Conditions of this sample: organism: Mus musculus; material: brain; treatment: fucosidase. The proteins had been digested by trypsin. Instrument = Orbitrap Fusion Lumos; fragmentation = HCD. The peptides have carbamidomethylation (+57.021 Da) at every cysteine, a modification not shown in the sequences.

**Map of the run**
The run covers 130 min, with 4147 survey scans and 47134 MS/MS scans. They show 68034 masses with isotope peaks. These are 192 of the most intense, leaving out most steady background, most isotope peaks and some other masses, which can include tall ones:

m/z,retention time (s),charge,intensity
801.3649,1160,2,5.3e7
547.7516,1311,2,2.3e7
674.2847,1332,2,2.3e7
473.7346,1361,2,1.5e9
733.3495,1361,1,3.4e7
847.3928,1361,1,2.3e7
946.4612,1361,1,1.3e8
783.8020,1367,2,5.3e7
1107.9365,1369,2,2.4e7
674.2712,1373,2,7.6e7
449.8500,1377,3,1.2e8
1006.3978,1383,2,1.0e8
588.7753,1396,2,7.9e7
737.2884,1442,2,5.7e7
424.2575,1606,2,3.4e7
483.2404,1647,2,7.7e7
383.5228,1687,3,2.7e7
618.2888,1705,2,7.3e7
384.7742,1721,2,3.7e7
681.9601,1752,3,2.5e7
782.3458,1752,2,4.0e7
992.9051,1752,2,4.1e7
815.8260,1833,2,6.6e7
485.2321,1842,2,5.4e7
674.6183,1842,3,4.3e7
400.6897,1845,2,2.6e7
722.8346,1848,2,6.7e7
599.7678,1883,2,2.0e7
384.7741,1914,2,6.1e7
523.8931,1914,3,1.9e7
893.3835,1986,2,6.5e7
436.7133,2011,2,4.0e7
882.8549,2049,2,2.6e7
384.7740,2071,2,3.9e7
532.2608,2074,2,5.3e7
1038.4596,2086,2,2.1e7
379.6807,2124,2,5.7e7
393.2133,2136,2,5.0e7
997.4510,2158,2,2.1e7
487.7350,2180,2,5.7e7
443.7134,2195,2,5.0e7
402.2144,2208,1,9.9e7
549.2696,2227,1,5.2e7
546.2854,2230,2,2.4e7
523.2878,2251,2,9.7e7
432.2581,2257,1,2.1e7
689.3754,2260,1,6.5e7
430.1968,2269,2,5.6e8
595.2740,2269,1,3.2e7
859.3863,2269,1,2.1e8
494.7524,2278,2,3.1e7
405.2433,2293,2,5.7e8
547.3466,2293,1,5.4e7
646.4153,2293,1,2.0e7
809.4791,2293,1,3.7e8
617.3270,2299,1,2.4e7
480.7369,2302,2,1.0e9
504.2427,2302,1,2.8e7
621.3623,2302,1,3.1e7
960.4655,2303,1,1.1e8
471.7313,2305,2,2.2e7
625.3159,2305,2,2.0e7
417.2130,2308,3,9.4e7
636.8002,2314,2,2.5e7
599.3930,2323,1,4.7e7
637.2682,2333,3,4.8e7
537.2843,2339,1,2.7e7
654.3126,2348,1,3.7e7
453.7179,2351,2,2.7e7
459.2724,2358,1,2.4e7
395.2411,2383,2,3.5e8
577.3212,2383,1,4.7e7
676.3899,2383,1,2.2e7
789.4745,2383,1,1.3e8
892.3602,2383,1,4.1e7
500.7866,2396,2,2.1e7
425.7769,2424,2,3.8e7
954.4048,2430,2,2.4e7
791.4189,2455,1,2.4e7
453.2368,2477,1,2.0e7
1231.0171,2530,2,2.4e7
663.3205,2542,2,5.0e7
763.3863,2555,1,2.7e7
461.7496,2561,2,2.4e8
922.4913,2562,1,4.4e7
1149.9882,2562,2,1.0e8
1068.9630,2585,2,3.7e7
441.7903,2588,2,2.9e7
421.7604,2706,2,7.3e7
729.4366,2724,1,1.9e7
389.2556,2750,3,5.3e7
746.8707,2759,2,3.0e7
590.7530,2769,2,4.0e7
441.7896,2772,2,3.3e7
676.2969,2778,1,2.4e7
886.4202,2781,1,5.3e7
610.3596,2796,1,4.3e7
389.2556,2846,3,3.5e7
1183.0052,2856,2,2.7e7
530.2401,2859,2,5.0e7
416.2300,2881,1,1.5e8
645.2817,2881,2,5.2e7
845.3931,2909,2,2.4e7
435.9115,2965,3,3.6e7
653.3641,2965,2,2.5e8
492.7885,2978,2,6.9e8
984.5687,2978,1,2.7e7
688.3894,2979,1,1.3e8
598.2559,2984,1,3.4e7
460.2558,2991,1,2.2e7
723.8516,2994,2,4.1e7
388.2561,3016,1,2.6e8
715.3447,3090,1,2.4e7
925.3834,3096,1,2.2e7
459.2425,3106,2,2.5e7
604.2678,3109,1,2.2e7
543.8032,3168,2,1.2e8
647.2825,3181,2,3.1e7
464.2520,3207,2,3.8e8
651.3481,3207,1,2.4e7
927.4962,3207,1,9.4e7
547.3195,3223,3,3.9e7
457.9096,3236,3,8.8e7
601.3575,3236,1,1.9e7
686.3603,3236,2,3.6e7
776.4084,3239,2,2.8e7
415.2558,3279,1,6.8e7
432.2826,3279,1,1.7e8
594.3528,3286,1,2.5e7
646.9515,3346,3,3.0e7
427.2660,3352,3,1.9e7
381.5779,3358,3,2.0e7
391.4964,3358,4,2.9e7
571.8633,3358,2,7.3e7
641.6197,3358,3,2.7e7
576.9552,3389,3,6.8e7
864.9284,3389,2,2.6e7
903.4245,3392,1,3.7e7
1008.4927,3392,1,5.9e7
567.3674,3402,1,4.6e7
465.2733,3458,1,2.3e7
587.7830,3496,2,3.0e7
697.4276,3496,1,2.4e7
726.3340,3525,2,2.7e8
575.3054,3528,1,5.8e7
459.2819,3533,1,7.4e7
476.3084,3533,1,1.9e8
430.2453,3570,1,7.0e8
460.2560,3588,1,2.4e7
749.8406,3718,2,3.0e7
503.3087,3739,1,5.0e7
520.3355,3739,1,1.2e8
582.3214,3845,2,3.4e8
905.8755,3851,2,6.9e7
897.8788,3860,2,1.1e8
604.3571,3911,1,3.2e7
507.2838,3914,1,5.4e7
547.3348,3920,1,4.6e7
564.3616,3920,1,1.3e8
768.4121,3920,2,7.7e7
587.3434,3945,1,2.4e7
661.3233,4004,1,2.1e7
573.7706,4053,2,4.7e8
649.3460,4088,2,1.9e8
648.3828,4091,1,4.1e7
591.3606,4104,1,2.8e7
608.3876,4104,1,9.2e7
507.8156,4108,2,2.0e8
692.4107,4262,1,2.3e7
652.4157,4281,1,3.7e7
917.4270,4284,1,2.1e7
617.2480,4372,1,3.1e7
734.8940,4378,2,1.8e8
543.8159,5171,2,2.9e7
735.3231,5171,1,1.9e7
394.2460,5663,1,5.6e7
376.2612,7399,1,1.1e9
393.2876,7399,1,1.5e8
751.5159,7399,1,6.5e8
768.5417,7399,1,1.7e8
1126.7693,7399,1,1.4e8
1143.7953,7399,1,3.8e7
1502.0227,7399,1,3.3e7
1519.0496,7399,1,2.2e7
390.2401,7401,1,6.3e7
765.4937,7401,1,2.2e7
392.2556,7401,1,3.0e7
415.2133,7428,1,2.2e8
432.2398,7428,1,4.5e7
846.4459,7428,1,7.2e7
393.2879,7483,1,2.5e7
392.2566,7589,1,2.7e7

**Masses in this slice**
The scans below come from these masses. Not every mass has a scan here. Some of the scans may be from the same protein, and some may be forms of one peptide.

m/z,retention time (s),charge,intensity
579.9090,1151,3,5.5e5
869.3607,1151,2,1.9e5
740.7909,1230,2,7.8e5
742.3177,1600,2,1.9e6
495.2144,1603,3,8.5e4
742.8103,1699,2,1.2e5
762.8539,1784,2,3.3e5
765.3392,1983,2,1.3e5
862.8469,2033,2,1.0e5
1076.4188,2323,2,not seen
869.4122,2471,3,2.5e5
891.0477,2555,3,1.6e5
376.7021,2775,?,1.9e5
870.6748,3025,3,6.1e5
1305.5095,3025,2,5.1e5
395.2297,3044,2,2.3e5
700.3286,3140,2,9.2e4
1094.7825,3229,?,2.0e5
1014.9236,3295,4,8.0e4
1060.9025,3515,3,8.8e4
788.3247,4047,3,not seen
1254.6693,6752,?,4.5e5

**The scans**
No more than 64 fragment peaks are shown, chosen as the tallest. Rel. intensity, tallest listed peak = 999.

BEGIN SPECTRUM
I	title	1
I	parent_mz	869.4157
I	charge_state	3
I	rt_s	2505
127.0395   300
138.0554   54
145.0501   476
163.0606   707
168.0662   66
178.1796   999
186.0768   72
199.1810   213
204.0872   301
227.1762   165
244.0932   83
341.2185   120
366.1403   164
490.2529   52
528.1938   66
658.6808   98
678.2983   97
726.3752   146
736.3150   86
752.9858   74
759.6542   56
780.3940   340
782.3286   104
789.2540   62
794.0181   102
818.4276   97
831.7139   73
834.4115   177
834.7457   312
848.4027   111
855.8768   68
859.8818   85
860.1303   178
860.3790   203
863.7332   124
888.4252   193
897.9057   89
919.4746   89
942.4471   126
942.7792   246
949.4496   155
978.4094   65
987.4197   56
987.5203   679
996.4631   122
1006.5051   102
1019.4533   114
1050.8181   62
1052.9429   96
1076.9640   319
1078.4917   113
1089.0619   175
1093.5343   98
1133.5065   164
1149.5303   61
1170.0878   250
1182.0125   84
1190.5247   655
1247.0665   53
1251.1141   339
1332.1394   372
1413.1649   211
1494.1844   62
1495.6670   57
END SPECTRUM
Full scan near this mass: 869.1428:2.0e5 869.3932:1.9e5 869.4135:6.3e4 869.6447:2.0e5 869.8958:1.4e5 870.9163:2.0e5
Marked peaks: 199.1810 [a2] | 227.1762 [b2] | 341.2185 [b3] | 794.0181 [y21^3] | 831.7139 [y22^3] | 863.7332 [prec-17^3] | 888.4252 [y7] | 897.9057 [y16^2] | 1019.4533 [y18^2] | 1076.9640 [y19^2] | 1133.5065 [y20^2] | 1182.0125 [y21-17^2] | 1190.5247 [y21^2] | 1247.0665 [y22^2]
Match: IINLDNESQTTSSSNNEKPEQ(+0.98)EK [tentative, 40%]; or IINLDNESQTTSSSNN(+0.98)EKPEQEK [doubtful, 15%]; or IINLDNESQTTSSSN(+0.98)NEKPEQEK [doubtful, 15%]; or IINLDNESQ(+0.98)TTSSSNNEKPEQEK [doubtful, 10%]
Positional isomers that this scan does not fully resolve.

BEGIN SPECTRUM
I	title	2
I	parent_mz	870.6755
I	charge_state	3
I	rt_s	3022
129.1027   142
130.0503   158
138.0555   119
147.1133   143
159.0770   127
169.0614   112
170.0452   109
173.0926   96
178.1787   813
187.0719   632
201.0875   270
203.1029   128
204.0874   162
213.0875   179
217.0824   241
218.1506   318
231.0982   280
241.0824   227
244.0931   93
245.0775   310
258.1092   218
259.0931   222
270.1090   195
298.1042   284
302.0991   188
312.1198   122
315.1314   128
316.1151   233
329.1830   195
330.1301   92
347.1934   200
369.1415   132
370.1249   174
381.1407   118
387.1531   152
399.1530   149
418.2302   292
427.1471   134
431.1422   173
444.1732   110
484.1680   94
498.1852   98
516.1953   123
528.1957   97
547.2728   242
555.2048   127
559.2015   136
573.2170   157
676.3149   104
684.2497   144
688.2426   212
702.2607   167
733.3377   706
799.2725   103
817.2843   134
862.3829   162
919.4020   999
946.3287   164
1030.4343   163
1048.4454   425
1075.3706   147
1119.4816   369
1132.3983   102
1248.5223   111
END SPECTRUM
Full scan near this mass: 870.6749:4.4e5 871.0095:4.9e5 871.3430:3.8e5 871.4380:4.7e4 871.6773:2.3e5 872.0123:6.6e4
Marked peaks: 129.1027 [y1-18] | 147.1133 [y1] | 159.0770 [EG-28 internal] | 169.0614 [EG-18 internal] | 173.0926 [EA-28 internal] | 187.0719 [EG internal] | 201.0875 [EA internal] | 203.1029 [ET-28 internal] | 213.0875 [ET-18 internal] | 217.0824 [a2] | 218.1506 [y2] | 231.0982 [ET internal] | 241.0824 [EE-18 internal] | 244.0931 [GEG internal] | 245.0775 [b2] | 258.1092 [EQ internal] | 259.0931 [EE internal] | 298.1042 [EGE-18 internal] | 302.0991 [b3] | 312.1198 [EAE-18 internal] | 315.1314 [GEQ internal] | 316.1151 [EGE internal] | 329.1830 [y3-18] | 330.1301 [EAE internal] | 347.1934 [y3] | 369.1415 [EQE-18 internal] | 387.1531 [EQE internal] | 418.2302 [y4] | 431.1422 [b4] | 444.1732 [EGEQ internal] | 516.1953 [EQEE internal] | 547.2728 [y5] | 559.2015 [b5] | 676.3149 [y6] | 688.2426 [b6] | 733.3377 [y7] | 799.2725 [b7-18] | 817.2843 [b7] | 862.3829 [y8] | 919.4020 [y9] | 946.3287 [b8] | 1030.4343 [y10-18] | 1048.4454 [y10] | 1075.3706 [b9] | 1119.4816 [y11] | 1132.3983 [b10] | 1248.5223 [y12]
Match: DEGEQEEEEGETEAEGEGEEAEAK [confident, 99%]

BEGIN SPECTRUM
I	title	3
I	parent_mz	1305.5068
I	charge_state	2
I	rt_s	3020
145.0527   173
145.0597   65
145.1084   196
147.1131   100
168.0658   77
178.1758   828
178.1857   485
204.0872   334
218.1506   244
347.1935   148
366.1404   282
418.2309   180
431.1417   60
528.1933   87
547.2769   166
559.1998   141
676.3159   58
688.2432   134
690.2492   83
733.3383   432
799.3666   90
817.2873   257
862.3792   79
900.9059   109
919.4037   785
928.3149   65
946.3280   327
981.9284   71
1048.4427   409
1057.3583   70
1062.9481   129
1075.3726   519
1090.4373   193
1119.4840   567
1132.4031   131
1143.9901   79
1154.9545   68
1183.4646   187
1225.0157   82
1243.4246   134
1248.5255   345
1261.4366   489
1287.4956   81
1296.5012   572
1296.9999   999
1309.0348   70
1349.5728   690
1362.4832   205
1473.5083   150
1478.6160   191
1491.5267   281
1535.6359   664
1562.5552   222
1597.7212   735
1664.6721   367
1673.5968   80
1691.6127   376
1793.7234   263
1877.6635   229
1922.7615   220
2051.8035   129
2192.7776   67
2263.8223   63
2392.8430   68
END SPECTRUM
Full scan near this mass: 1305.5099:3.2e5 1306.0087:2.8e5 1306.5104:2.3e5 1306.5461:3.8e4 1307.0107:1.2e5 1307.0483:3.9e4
Same neutral mass as scan 2, at another charge and at about the same time. Recurring here: that scan's y5, y6, y7, y8, y9, y10, y11 and y12.
Marked peaks: 147.1131 [y1] | 218.1506 [y2] | 347.1935 [y3] | 418.2309 [y4] | 431.1417 [b4] | 547.2769 [y5] | 559.1998 [b5] | 676.3159 [y6] | 688.2432 [b6] | 733.3383 [y7] | 817.2873 [b7] | 862.3792 [y8] | 919.4037 [y9] | 928.3149 [b8-18] | 946.3280 [b8] | 1048.4427 [y10] | 1057.3583 [b9-18] | 1075.3726 [b9] | 1090.4373 [y20^2] | 1119.4840 [y11] | 1132.4031 [b10] | 1154.9545 [y21^2] | 1183.4646 [y22^2] | 1243.4246 [b11-18] | 1248.5255 [y12] | 1261.4366 [b11] | 1296.5012 [prec-18^2] | 1296.9999 [prec-17^2] | 1349.5728 [y13] | 1362.4832 [b12] | 1473.5083 [b13-18] | 1478.6160 [y14] | 1491.5267 [b13] | 1535.6359 [y15] | 1562.5552 [b14] | 1664.6721 [y16] | 1673.5968 [b15-18] | 1691.6127 [b15] | 1793.7234 [y17] | 1877.6635 [b17] | 1922.7615 [y18] | 2051.8035 [y19] | 2192.7776 [b20] | 2263.8223 [b21] | 2392.8430 [b22]
Match: DEGEQEEEEGETEAEGEGEEAEAK [confident, 99%]

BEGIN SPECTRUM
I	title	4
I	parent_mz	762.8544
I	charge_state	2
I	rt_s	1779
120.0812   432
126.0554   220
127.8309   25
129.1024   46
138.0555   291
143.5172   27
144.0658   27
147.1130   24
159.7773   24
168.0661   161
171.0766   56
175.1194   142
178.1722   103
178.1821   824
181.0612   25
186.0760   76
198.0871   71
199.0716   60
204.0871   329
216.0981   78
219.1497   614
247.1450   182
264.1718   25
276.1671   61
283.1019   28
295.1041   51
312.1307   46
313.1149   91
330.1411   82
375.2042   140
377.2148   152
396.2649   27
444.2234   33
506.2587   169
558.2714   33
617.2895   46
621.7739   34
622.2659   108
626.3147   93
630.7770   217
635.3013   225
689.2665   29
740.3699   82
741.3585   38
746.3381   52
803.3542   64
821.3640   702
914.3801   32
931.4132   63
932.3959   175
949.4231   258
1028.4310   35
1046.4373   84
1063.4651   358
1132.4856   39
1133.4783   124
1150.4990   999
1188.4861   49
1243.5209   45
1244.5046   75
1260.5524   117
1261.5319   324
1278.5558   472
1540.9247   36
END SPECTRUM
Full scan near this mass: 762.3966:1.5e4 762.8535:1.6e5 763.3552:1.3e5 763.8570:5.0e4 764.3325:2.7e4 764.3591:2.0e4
Marked peaks: 120.0812 [imm. F] | 175.1194 [y1] | 198.0871 [QS-18 internal] | 216.0981 [QS internal] | 219.1497 [a2] | 247.1450 [b2] | 276.1671 [y2] | 312.1307 [QSN-18 internal] | 330.1411 [QSN internal] | 375.2042 [b3] | 377.2148 [y3] | 444.2234 [b4-18] | 506.2587 [y4] | 558.2714 [b5-18] | 617.2895 [y5-18] | 630.7770 [y11-18^2] | 635.3013 [y5] | 746.3381 [y6-18] | 803.3542 [y7-18] | 821.3640 [y7] | 931.4132 [y8-18] | 932.3959 [y8-17] | 949.4231 [y8] | 1046.4373 [y9-17] | 1063.4651 [y9] | 1132.4856 [y10-18] | 1133.4783 [y10-17] | 1150.4990 [y10] | 1260.5524 [y11-18] | 1261.5319 [y11-17] | 1278.5558 [y11]
Match: FVQSNQGEEETTR [confident, 99%]

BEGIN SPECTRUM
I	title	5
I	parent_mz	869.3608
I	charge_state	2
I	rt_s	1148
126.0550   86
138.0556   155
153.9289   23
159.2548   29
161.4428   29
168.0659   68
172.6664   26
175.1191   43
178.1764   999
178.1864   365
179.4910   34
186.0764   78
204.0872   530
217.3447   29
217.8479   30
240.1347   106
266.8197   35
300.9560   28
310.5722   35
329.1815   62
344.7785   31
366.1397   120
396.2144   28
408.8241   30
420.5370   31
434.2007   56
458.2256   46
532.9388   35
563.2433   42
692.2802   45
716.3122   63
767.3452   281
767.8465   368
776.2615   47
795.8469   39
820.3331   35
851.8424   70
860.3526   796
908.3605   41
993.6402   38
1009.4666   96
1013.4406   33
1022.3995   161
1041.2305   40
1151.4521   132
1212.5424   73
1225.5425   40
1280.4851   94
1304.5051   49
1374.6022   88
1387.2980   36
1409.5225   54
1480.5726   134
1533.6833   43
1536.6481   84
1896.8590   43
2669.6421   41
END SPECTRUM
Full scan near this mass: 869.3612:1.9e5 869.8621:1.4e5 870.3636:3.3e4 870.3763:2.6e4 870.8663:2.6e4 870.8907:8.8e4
Marked peaks: 175.1191 [y1] | 240.1347 [b2-18] | 329.1815 [b3] | 434.2007 [y4] | 458.2256 [b4] | 563.2433 [y5] | 692.2802 [y6] | 716.3122 [b6] | 860.3526 [prec-18^2] | 908.3605 [y8] | 1022.3995 [y10] | 1151.4521 [y11] | 1280.4851 [y12] | 1304.5051 [b12] | 1409.5225 [y13] | 1480.5726 [y14]
Match: EKAEEEGGSEEEGSDR [confident, 99%]

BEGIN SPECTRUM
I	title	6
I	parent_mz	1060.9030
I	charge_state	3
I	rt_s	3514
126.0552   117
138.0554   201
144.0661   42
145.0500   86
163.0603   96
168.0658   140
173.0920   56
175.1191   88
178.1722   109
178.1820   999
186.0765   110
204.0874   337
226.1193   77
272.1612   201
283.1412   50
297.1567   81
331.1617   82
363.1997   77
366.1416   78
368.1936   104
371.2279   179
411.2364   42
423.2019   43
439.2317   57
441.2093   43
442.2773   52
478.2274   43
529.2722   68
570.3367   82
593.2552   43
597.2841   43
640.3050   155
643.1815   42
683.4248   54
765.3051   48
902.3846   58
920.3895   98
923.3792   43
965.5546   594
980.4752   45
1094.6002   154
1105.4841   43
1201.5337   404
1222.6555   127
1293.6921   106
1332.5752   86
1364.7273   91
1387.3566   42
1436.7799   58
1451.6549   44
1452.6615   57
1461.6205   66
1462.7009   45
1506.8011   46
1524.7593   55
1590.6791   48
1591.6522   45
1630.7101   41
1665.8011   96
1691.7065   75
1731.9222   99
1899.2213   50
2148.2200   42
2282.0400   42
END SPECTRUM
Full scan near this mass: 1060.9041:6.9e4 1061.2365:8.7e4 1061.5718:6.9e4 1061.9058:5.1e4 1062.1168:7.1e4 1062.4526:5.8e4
Marked peaks: 173.0920 [b2] | 175.1191 [y1] | 272.1612 [b3] | 283.1412 [PGQ internal] | 297.1567 [AQP internal] | 368.1936 [AQPA internal] | 371.2279 [b4] | 439.2317 [PQAAA internal] | 441.2093 [PQSQ internal] | 442.2773 [y4] | 570.3367 [y5] | 640.3050 [PQSQAQ internal] | 683.4248 [y6] | 965.5546 [y9] | 1094.6002 [y10] | 1222.6555 [y11] | 1293.6921 [y12] | 1364.7273 [y13] | 1506.8011 [y15] | 1731.9222 [y17]
Match: TAVVVPQSQAQPATAPQAAAAQEPGQIQAPVR [fairly confident, 90%]

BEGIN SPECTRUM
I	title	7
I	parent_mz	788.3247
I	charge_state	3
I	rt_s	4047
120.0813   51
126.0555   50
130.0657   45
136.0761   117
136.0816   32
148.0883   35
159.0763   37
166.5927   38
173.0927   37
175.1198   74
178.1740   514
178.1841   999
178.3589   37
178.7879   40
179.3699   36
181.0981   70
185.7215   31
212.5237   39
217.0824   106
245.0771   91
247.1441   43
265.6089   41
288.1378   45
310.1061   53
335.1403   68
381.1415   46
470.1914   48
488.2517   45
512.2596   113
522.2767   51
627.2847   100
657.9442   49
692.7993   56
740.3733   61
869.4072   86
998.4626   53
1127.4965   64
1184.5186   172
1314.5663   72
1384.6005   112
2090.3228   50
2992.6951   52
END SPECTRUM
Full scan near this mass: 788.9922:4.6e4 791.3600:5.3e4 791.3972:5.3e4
Marked peaks: 175.1198 [y1] | 217.0824 [a2] | 245.0771 [b2] | 512.2596 [y4] | 627.2847 [y5] | 692.7993 [y12^2] | 740.3733 [y6] | 869.4072 [y7] | 998.4626 [y8] | 1127.4965 [y9] | 1184.5186 [y10] | 1384.6005 [y12]
Match: DEM(+15.99)TDEELAEGEEEIDHAER [confident, 99%]

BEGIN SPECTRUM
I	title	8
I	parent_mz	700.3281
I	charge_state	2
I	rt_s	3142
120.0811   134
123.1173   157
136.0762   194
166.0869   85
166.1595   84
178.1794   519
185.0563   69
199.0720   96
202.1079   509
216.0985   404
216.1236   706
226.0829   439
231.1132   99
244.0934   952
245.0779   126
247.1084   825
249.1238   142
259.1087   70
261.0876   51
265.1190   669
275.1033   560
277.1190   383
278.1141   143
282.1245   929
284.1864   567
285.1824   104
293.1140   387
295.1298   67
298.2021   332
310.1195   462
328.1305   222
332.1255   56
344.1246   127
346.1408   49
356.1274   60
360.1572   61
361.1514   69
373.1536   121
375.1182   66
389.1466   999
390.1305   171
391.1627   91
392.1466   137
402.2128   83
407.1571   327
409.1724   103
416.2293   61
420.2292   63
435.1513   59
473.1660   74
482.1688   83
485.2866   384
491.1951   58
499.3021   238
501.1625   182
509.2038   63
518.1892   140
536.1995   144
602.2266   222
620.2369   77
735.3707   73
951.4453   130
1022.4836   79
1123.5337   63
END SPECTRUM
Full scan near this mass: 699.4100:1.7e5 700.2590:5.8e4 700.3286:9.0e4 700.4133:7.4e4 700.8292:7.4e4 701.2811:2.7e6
Marked peaks: 120.0811 [imm. F] | 249.1238 [a2] | 259.1087 [b2-18] | 277.1190 [b2] | 360.1572 [b3-18] | 420.2292 [y3] | 735.3707 [y6] | 951.4453 [y8] | 1022.4836 [y9] | 1123.5337 [y10]
Match: EFTASESEVCIK [fairly confident, 90%]

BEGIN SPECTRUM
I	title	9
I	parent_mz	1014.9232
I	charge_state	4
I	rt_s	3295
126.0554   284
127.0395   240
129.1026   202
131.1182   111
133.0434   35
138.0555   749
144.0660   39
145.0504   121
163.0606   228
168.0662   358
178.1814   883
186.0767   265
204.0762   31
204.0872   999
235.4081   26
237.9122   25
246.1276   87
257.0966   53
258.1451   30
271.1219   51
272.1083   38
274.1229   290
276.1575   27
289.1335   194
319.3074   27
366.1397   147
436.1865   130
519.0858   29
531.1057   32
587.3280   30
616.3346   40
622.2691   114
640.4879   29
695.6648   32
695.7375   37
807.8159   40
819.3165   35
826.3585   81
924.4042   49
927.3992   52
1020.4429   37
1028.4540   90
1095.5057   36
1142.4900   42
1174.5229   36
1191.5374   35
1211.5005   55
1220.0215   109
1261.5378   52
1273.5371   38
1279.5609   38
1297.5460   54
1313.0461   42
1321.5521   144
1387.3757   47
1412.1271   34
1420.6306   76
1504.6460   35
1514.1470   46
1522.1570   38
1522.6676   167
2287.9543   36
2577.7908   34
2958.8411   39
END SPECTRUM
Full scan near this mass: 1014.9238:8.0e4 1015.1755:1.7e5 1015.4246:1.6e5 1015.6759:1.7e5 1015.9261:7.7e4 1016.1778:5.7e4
Marked peaks: 129.1026 [y1-18] | 133.0434 [imm. C(cam)] | 138.0555 [HexNAc fragment oxonium] | 144.0660 [HexNAc fragment oxonium] | 168.0662 [HexNAc-2H2O oxonium] | 186.0767 [HexNAc-H2O oxonium] | 204.0872 [HexNAc oxonium] | 246.1276 [a2] | 258.1451 [y2-18] | 274.1229 [b2] | 276.1575 [y2] | 289.1335 [CK internal] | 366.1397 [HexHexNAc oxonium] | 436.1865 [y3] | 622.2691 [y4] | 826.3585 [y6] | 927.3992 [y7] | 1028.4540 [y8] | 1142.4900 [y9] | 1174.5229 [b10] | 1211.5005 [y20-17^2] | 1220.0215 [y20^2] | 1261.5378 [y10-18] | 1279.5609 [y10] | 1420.6306 [Y0^2] | 1522.1570 [Y1^2]
Match: ICKPESGECINCLHN(+1216.42)TTGFWCEK [fairly confident, 90%]

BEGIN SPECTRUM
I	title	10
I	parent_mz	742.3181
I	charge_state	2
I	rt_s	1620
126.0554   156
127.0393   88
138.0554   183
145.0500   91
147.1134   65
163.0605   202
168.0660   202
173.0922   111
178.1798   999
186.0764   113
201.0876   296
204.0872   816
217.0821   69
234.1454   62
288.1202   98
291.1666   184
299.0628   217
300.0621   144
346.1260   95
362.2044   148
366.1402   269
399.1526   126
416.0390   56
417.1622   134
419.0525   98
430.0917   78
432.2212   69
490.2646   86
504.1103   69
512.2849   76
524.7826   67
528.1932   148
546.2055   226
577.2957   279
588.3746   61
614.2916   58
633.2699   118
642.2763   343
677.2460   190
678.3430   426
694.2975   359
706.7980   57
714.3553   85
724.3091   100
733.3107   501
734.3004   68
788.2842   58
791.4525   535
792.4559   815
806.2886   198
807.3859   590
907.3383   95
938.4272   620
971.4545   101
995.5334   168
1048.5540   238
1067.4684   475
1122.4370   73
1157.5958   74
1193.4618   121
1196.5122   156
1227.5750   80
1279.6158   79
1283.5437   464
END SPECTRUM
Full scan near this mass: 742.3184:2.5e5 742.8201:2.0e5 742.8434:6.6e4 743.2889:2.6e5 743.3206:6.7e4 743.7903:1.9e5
Marked peaks: 147.1134 [y1] | 173.0922 [a2] | 201.0876 [b2] | 217.0821 [ES internal] | 234.1454 [y2] | 288.1202 [b3] | 291.1666 [y3] | 346.1260 [ESE internal] | 362.2044 [y4] | 399.1526 [b4-18] | 417.1622 [b4] | 490.2646 [y5] | 528.1932 [b5-18] | 546.2055 [b5] | 577.2957 [y6] | 633.2699 [y12-18^2] | 642.2763 [y12^2] | 677.2460 [b6] | 678.3430 [y7] | 706.7980 [y13^2] | 733.3107 [prec-18^2] | 788.2842 [b7-18] | 806.2886 [b7] | 807.3859 [y8] | 907.3383 [b8] | 938.4272 [y9] | 1067.4684 [y10] | 1122.4370 [b10] | 1193.4618 [b11] | 1196.5122 [y11] | 1283.5437 [y12]
Match: AESEEMETSQAGSK [confident, 99%]

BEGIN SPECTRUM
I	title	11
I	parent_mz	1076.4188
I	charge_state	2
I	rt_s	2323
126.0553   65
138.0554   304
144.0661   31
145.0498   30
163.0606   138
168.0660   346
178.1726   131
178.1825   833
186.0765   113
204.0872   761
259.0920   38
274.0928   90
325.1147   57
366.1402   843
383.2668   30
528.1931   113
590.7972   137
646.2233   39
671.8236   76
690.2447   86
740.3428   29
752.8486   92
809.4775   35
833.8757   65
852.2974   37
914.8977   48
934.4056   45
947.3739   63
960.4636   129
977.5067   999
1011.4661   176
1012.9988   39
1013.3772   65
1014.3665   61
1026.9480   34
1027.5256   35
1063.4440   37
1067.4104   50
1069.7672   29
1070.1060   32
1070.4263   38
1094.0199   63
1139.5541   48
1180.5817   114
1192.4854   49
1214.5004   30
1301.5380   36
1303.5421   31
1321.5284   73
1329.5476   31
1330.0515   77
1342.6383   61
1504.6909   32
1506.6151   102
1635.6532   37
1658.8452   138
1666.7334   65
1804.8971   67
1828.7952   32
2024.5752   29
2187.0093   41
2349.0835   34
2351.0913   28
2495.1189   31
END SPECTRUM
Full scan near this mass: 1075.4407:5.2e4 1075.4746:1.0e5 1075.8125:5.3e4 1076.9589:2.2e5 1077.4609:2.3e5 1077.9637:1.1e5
Marked peaks: 259.0920 [b2] | 646.2233 [b5] | 934.4056 [y8] | 947.3739 [y16^2] | 1063.4440 [y9] | 1067.4104 [prec-18^2] | 1192.4854 [y10] | 1321.5284 [y11] | 1506.6151 [y13] | 1635.6532 [y14]
Match: EEEEEGQEEEEEEDEGVK [fairly confident, 90%]

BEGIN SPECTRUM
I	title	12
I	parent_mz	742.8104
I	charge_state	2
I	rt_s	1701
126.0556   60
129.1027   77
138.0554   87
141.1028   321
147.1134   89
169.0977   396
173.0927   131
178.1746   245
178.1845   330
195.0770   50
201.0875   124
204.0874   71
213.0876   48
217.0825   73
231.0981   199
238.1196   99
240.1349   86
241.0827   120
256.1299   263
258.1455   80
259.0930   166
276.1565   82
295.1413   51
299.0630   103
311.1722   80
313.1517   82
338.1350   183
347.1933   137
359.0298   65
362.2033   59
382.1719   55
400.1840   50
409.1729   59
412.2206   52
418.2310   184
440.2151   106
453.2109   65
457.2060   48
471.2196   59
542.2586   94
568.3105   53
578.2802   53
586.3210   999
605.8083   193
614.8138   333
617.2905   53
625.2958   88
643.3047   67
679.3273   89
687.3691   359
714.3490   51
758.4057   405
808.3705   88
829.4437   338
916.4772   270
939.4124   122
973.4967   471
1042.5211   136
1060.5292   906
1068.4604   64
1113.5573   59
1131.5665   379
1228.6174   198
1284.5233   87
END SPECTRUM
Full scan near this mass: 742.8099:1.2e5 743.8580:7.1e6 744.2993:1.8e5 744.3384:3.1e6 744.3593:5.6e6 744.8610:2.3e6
Compared with scan 10, this peptide measures about 0.98 Da heavier. Recurring here: that scan's b2, y1 and y4. Moved by the same mass: that scan's y6 to 578.2802, y7 to 679.3273, y8 to 808.3705, y9 to 939.4124, y10 to 1068.4604.
Marked peaks: 129.1027 [y1-18] | 147.1134 [y1] | 173.0927 [a2] | 201.0875 [b2] | 362.2033 [y4] | 578.2802 [y6] | 679.3273 [y7] | 808.3705 [y8] | 939.4124 [y9] | 1068.4604 [y10] | 1284.5233 [y12]
Match: AESEEMETSQ(+0.98)AGSK [fairly confident, 90%]

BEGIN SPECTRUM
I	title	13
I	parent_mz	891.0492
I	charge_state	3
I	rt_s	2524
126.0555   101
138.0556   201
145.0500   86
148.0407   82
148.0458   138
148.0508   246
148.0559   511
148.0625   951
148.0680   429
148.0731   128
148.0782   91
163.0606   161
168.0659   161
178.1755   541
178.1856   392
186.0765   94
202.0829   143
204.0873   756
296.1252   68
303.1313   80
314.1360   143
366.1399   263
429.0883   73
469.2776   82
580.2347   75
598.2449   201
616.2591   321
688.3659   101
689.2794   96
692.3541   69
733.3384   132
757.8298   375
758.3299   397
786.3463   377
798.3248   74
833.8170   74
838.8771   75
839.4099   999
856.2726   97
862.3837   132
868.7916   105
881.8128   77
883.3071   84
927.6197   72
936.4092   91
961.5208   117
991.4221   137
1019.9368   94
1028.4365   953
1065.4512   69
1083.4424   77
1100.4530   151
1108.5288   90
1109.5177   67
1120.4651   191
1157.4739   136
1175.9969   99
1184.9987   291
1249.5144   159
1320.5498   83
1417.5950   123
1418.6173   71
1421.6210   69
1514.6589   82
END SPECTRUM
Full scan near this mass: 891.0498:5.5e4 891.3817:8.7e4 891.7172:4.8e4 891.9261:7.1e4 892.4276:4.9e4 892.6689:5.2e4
Marked peaks: 202.0829 [b2] | 296.1252 [PSE-18 internal] | 303.1313 [b3] | 314.1360 [PSE internal] | 598.2449 [b6-18] | 616.2591 [b6] | 733.3384 [y7] | 757.8298 [y14^2] | 758.3299 [y14^2 M+1] | 786.3463 [y15^2] | 862.3837 [y8] | 991.4221 [y9] | 1019.9368 [y20-17^2] | 1028.4365 [y20^2] | 1100.4530 [b11] | 1120.4651 [y10] | 1157.4739 [b12] | 1175.9969 [y23-18^2] | 1184.9987 [y23^2] | 1249.5144 [y11] | 1320.5498 [y12] | 1417.5950 [y13] | 1514.6589 [y14]
Match: NSTPSEPDSGQGPPAEEEEGEEEAAK [fairly confident, 90%]

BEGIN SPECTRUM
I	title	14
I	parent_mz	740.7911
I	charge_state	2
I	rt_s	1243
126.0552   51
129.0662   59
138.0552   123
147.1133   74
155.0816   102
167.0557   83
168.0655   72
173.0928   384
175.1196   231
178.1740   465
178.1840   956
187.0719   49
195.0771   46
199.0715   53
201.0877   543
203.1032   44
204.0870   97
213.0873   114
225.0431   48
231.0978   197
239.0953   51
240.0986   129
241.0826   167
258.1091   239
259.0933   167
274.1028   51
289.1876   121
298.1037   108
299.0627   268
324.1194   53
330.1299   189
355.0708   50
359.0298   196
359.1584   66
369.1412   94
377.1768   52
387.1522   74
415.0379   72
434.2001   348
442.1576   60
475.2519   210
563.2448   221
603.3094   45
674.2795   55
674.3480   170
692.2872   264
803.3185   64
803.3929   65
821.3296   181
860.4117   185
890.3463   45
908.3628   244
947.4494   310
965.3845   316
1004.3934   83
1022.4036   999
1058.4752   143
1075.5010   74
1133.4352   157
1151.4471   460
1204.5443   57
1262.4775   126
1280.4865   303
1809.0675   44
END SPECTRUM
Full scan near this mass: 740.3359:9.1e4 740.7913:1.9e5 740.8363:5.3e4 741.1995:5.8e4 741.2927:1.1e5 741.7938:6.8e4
Compared with scan 5, this peptide measures about 257.14 Da lighter. The peaks in common include scan 5's y1, y4, y5, y6, y8, y10, y11 and y12. Moved by the same mass: that scan's b4 to 201.0877 (b2 here).
Marked peaks: 173.0928 [a2] | 175.1196 [y1] | 187.0719 [EG internal] | 201.0877 [b2] | 231.0978 [EE-28 internal] | 241.0826 [EE-18 internal] | 259.0933 [EE internal] | 274.1028 [GSE internal] | 330.1299 [b3] | 377.1768 [y3] | 434.2001 [y4] | 563.2448 [y5] | 674.2795 [y6-18] | 692.2872 [y6] | 803.3185 [y7-18] | 821.3296 [y7] | 890.3463 [y8-18] | 908.3628 [y8] | 965.3845 [y9] | 1004.3934 [y10-18] | 1022.4036 [y10] | 1133.4352 [y11-18] | 1151.4471 [y11] | 1262.4775 [y12-18] | 1280.4865 [y12]
Match: AEEEGGSEEEGSDR [confident, 99%]

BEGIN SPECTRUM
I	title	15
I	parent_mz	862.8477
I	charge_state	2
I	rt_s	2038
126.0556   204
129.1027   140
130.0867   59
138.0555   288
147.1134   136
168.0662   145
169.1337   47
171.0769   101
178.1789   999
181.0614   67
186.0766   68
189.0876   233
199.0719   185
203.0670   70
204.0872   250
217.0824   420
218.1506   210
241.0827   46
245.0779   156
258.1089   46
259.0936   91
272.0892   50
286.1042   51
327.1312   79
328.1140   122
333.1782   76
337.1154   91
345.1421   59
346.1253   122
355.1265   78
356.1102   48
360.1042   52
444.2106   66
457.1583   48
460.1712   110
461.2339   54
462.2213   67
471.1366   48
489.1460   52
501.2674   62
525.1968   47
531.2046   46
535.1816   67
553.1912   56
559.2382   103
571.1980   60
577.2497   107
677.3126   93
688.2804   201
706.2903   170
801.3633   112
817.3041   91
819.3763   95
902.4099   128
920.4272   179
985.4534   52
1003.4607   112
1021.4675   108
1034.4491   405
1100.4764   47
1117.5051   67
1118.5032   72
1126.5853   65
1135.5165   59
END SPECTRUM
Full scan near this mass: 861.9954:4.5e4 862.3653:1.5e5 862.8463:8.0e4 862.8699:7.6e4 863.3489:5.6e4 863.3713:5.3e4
Marked peaks: 129.1027 [y1-18] | 130.0867 [y1-17] | 147.1134 [y1] | 189.0876 [a2] | 199.0719 [b2-18] | 217.0824 [b2] | 218.1506 [y2] | 327.1312 [TDQ-18 internal] | 328.1140 [b3-18] | 333.1782 [y3] | 345.1421 [TDQ internal] | 346.1253 [b3] | 444.2106 [y4-17] | 460.1712 [TDQN(+0.98) internal] | 461.2339 [y4] | 559.2382 [y5-17] | 677.3126 [y6] | 1034.4491 [y9]
Match: SEESEEPMETDQN(+0.98)AK [confident, 98%]

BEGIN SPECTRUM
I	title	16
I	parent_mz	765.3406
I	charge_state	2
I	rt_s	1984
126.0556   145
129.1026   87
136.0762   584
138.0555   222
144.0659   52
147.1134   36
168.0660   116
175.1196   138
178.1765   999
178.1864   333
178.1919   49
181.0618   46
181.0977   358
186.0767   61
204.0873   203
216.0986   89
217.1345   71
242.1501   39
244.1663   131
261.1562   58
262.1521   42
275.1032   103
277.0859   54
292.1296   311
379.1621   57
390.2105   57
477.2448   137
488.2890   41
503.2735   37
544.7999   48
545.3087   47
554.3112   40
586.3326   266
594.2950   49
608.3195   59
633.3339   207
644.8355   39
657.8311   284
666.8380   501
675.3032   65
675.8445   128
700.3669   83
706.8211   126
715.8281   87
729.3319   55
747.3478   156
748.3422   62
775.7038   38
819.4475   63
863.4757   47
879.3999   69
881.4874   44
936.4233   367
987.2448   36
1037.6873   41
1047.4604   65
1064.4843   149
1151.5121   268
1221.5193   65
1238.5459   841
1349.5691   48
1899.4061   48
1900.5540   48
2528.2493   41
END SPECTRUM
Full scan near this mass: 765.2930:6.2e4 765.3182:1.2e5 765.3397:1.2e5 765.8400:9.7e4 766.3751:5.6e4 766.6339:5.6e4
Marked peaks: 136.0762 [imm. Y] | 175.1196 [y1] | 216.0986 [QS internal] | 262.1521 [y2] | 275.1032 [b2-17] | 292.1296 [b2] | 379.1621 [b3] | 390.2105 [y3] | 477.2448 [y4] | 633.3339 [y6] | 747.3478 [y7-17] | 879.3999 [y8] | 936.4233 [y9] | 1047.4604 [y10-17] | 1064.4843 [y10] | 1151.5121 [y11] | 1221.5193 [y12-17] | 1238.5459 [y12] | 1349.5691 [y13-17]
Match: YQSSQGDMGVSQSR [confident, 99%]

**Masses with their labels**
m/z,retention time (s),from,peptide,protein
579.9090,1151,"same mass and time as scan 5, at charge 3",EKAEEEGGSEEEGSDR,Nefm
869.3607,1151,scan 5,EKAEEEGGSEEEGSDR,Nefm
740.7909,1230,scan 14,AEEEGGSEEEGSDR,Nefm
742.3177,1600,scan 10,AESEEMETSQAGSK,Hspa4
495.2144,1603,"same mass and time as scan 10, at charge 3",AESEEMETSQAGSK,Hspa4
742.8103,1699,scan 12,AESEEMETSQ(+0.98)AGSK,Hspa4
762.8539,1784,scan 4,FVQSNQGEEETTR,Txnl1
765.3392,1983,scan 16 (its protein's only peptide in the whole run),YQSSQGDMGVSQSR,Tanc2 (rests on one peptide)
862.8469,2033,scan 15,SEESEEPMETDQN(+0.98)AK,Hspa4
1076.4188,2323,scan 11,EEEEEGQEEEEEEDEGVK,Nefm
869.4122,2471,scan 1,IINLDNESQTTSSSNNEKPEQ(+0.98)EK (only a guess),"Wdr48, if the peptide is right"
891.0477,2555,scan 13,NSTPSEPDSGQGPPAEEEEGEEEAAK,Hdgf
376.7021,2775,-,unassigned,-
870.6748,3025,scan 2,DEGEQEEEEGETEAEGEGEEAEAK,Nefm
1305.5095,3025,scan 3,DEGEQEEEEGETEAEGEGEEAEAK,Nefm
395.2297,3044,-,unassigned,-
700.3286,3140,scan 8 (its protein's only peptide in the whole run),EFTASESEVCIK,Pde4b (rests on one peptide)
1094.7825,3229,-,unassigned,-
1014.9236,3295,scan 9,ICKPESGECINCLHN(+1216.42)TTGFWCEK,Megf9
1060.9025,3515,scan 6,TAVVVPQSQAQPATAPQAAAAQEPGQIQAPVR,Aak1
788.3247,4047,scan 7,DEM(+15.99)TDEELAEGEEEIDHAER,a variant or close relative of Atp2b2
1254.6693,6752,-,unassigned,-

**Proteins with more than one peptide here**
- Scans 2, 3, 5, 11 and 14: 4 peptides of Neurofilament medium polypeptide (Nefm, P08553). These scans cover residues 519-536, 554-577 and 707-722 of its 848 residues.
- Scans 10, 12 and 15: 2 peptides of Heat shock 70 kDa protein 4 (Hspa4, Q61316). These scans cover residues 503-517 and 546-559 of its 841 residues.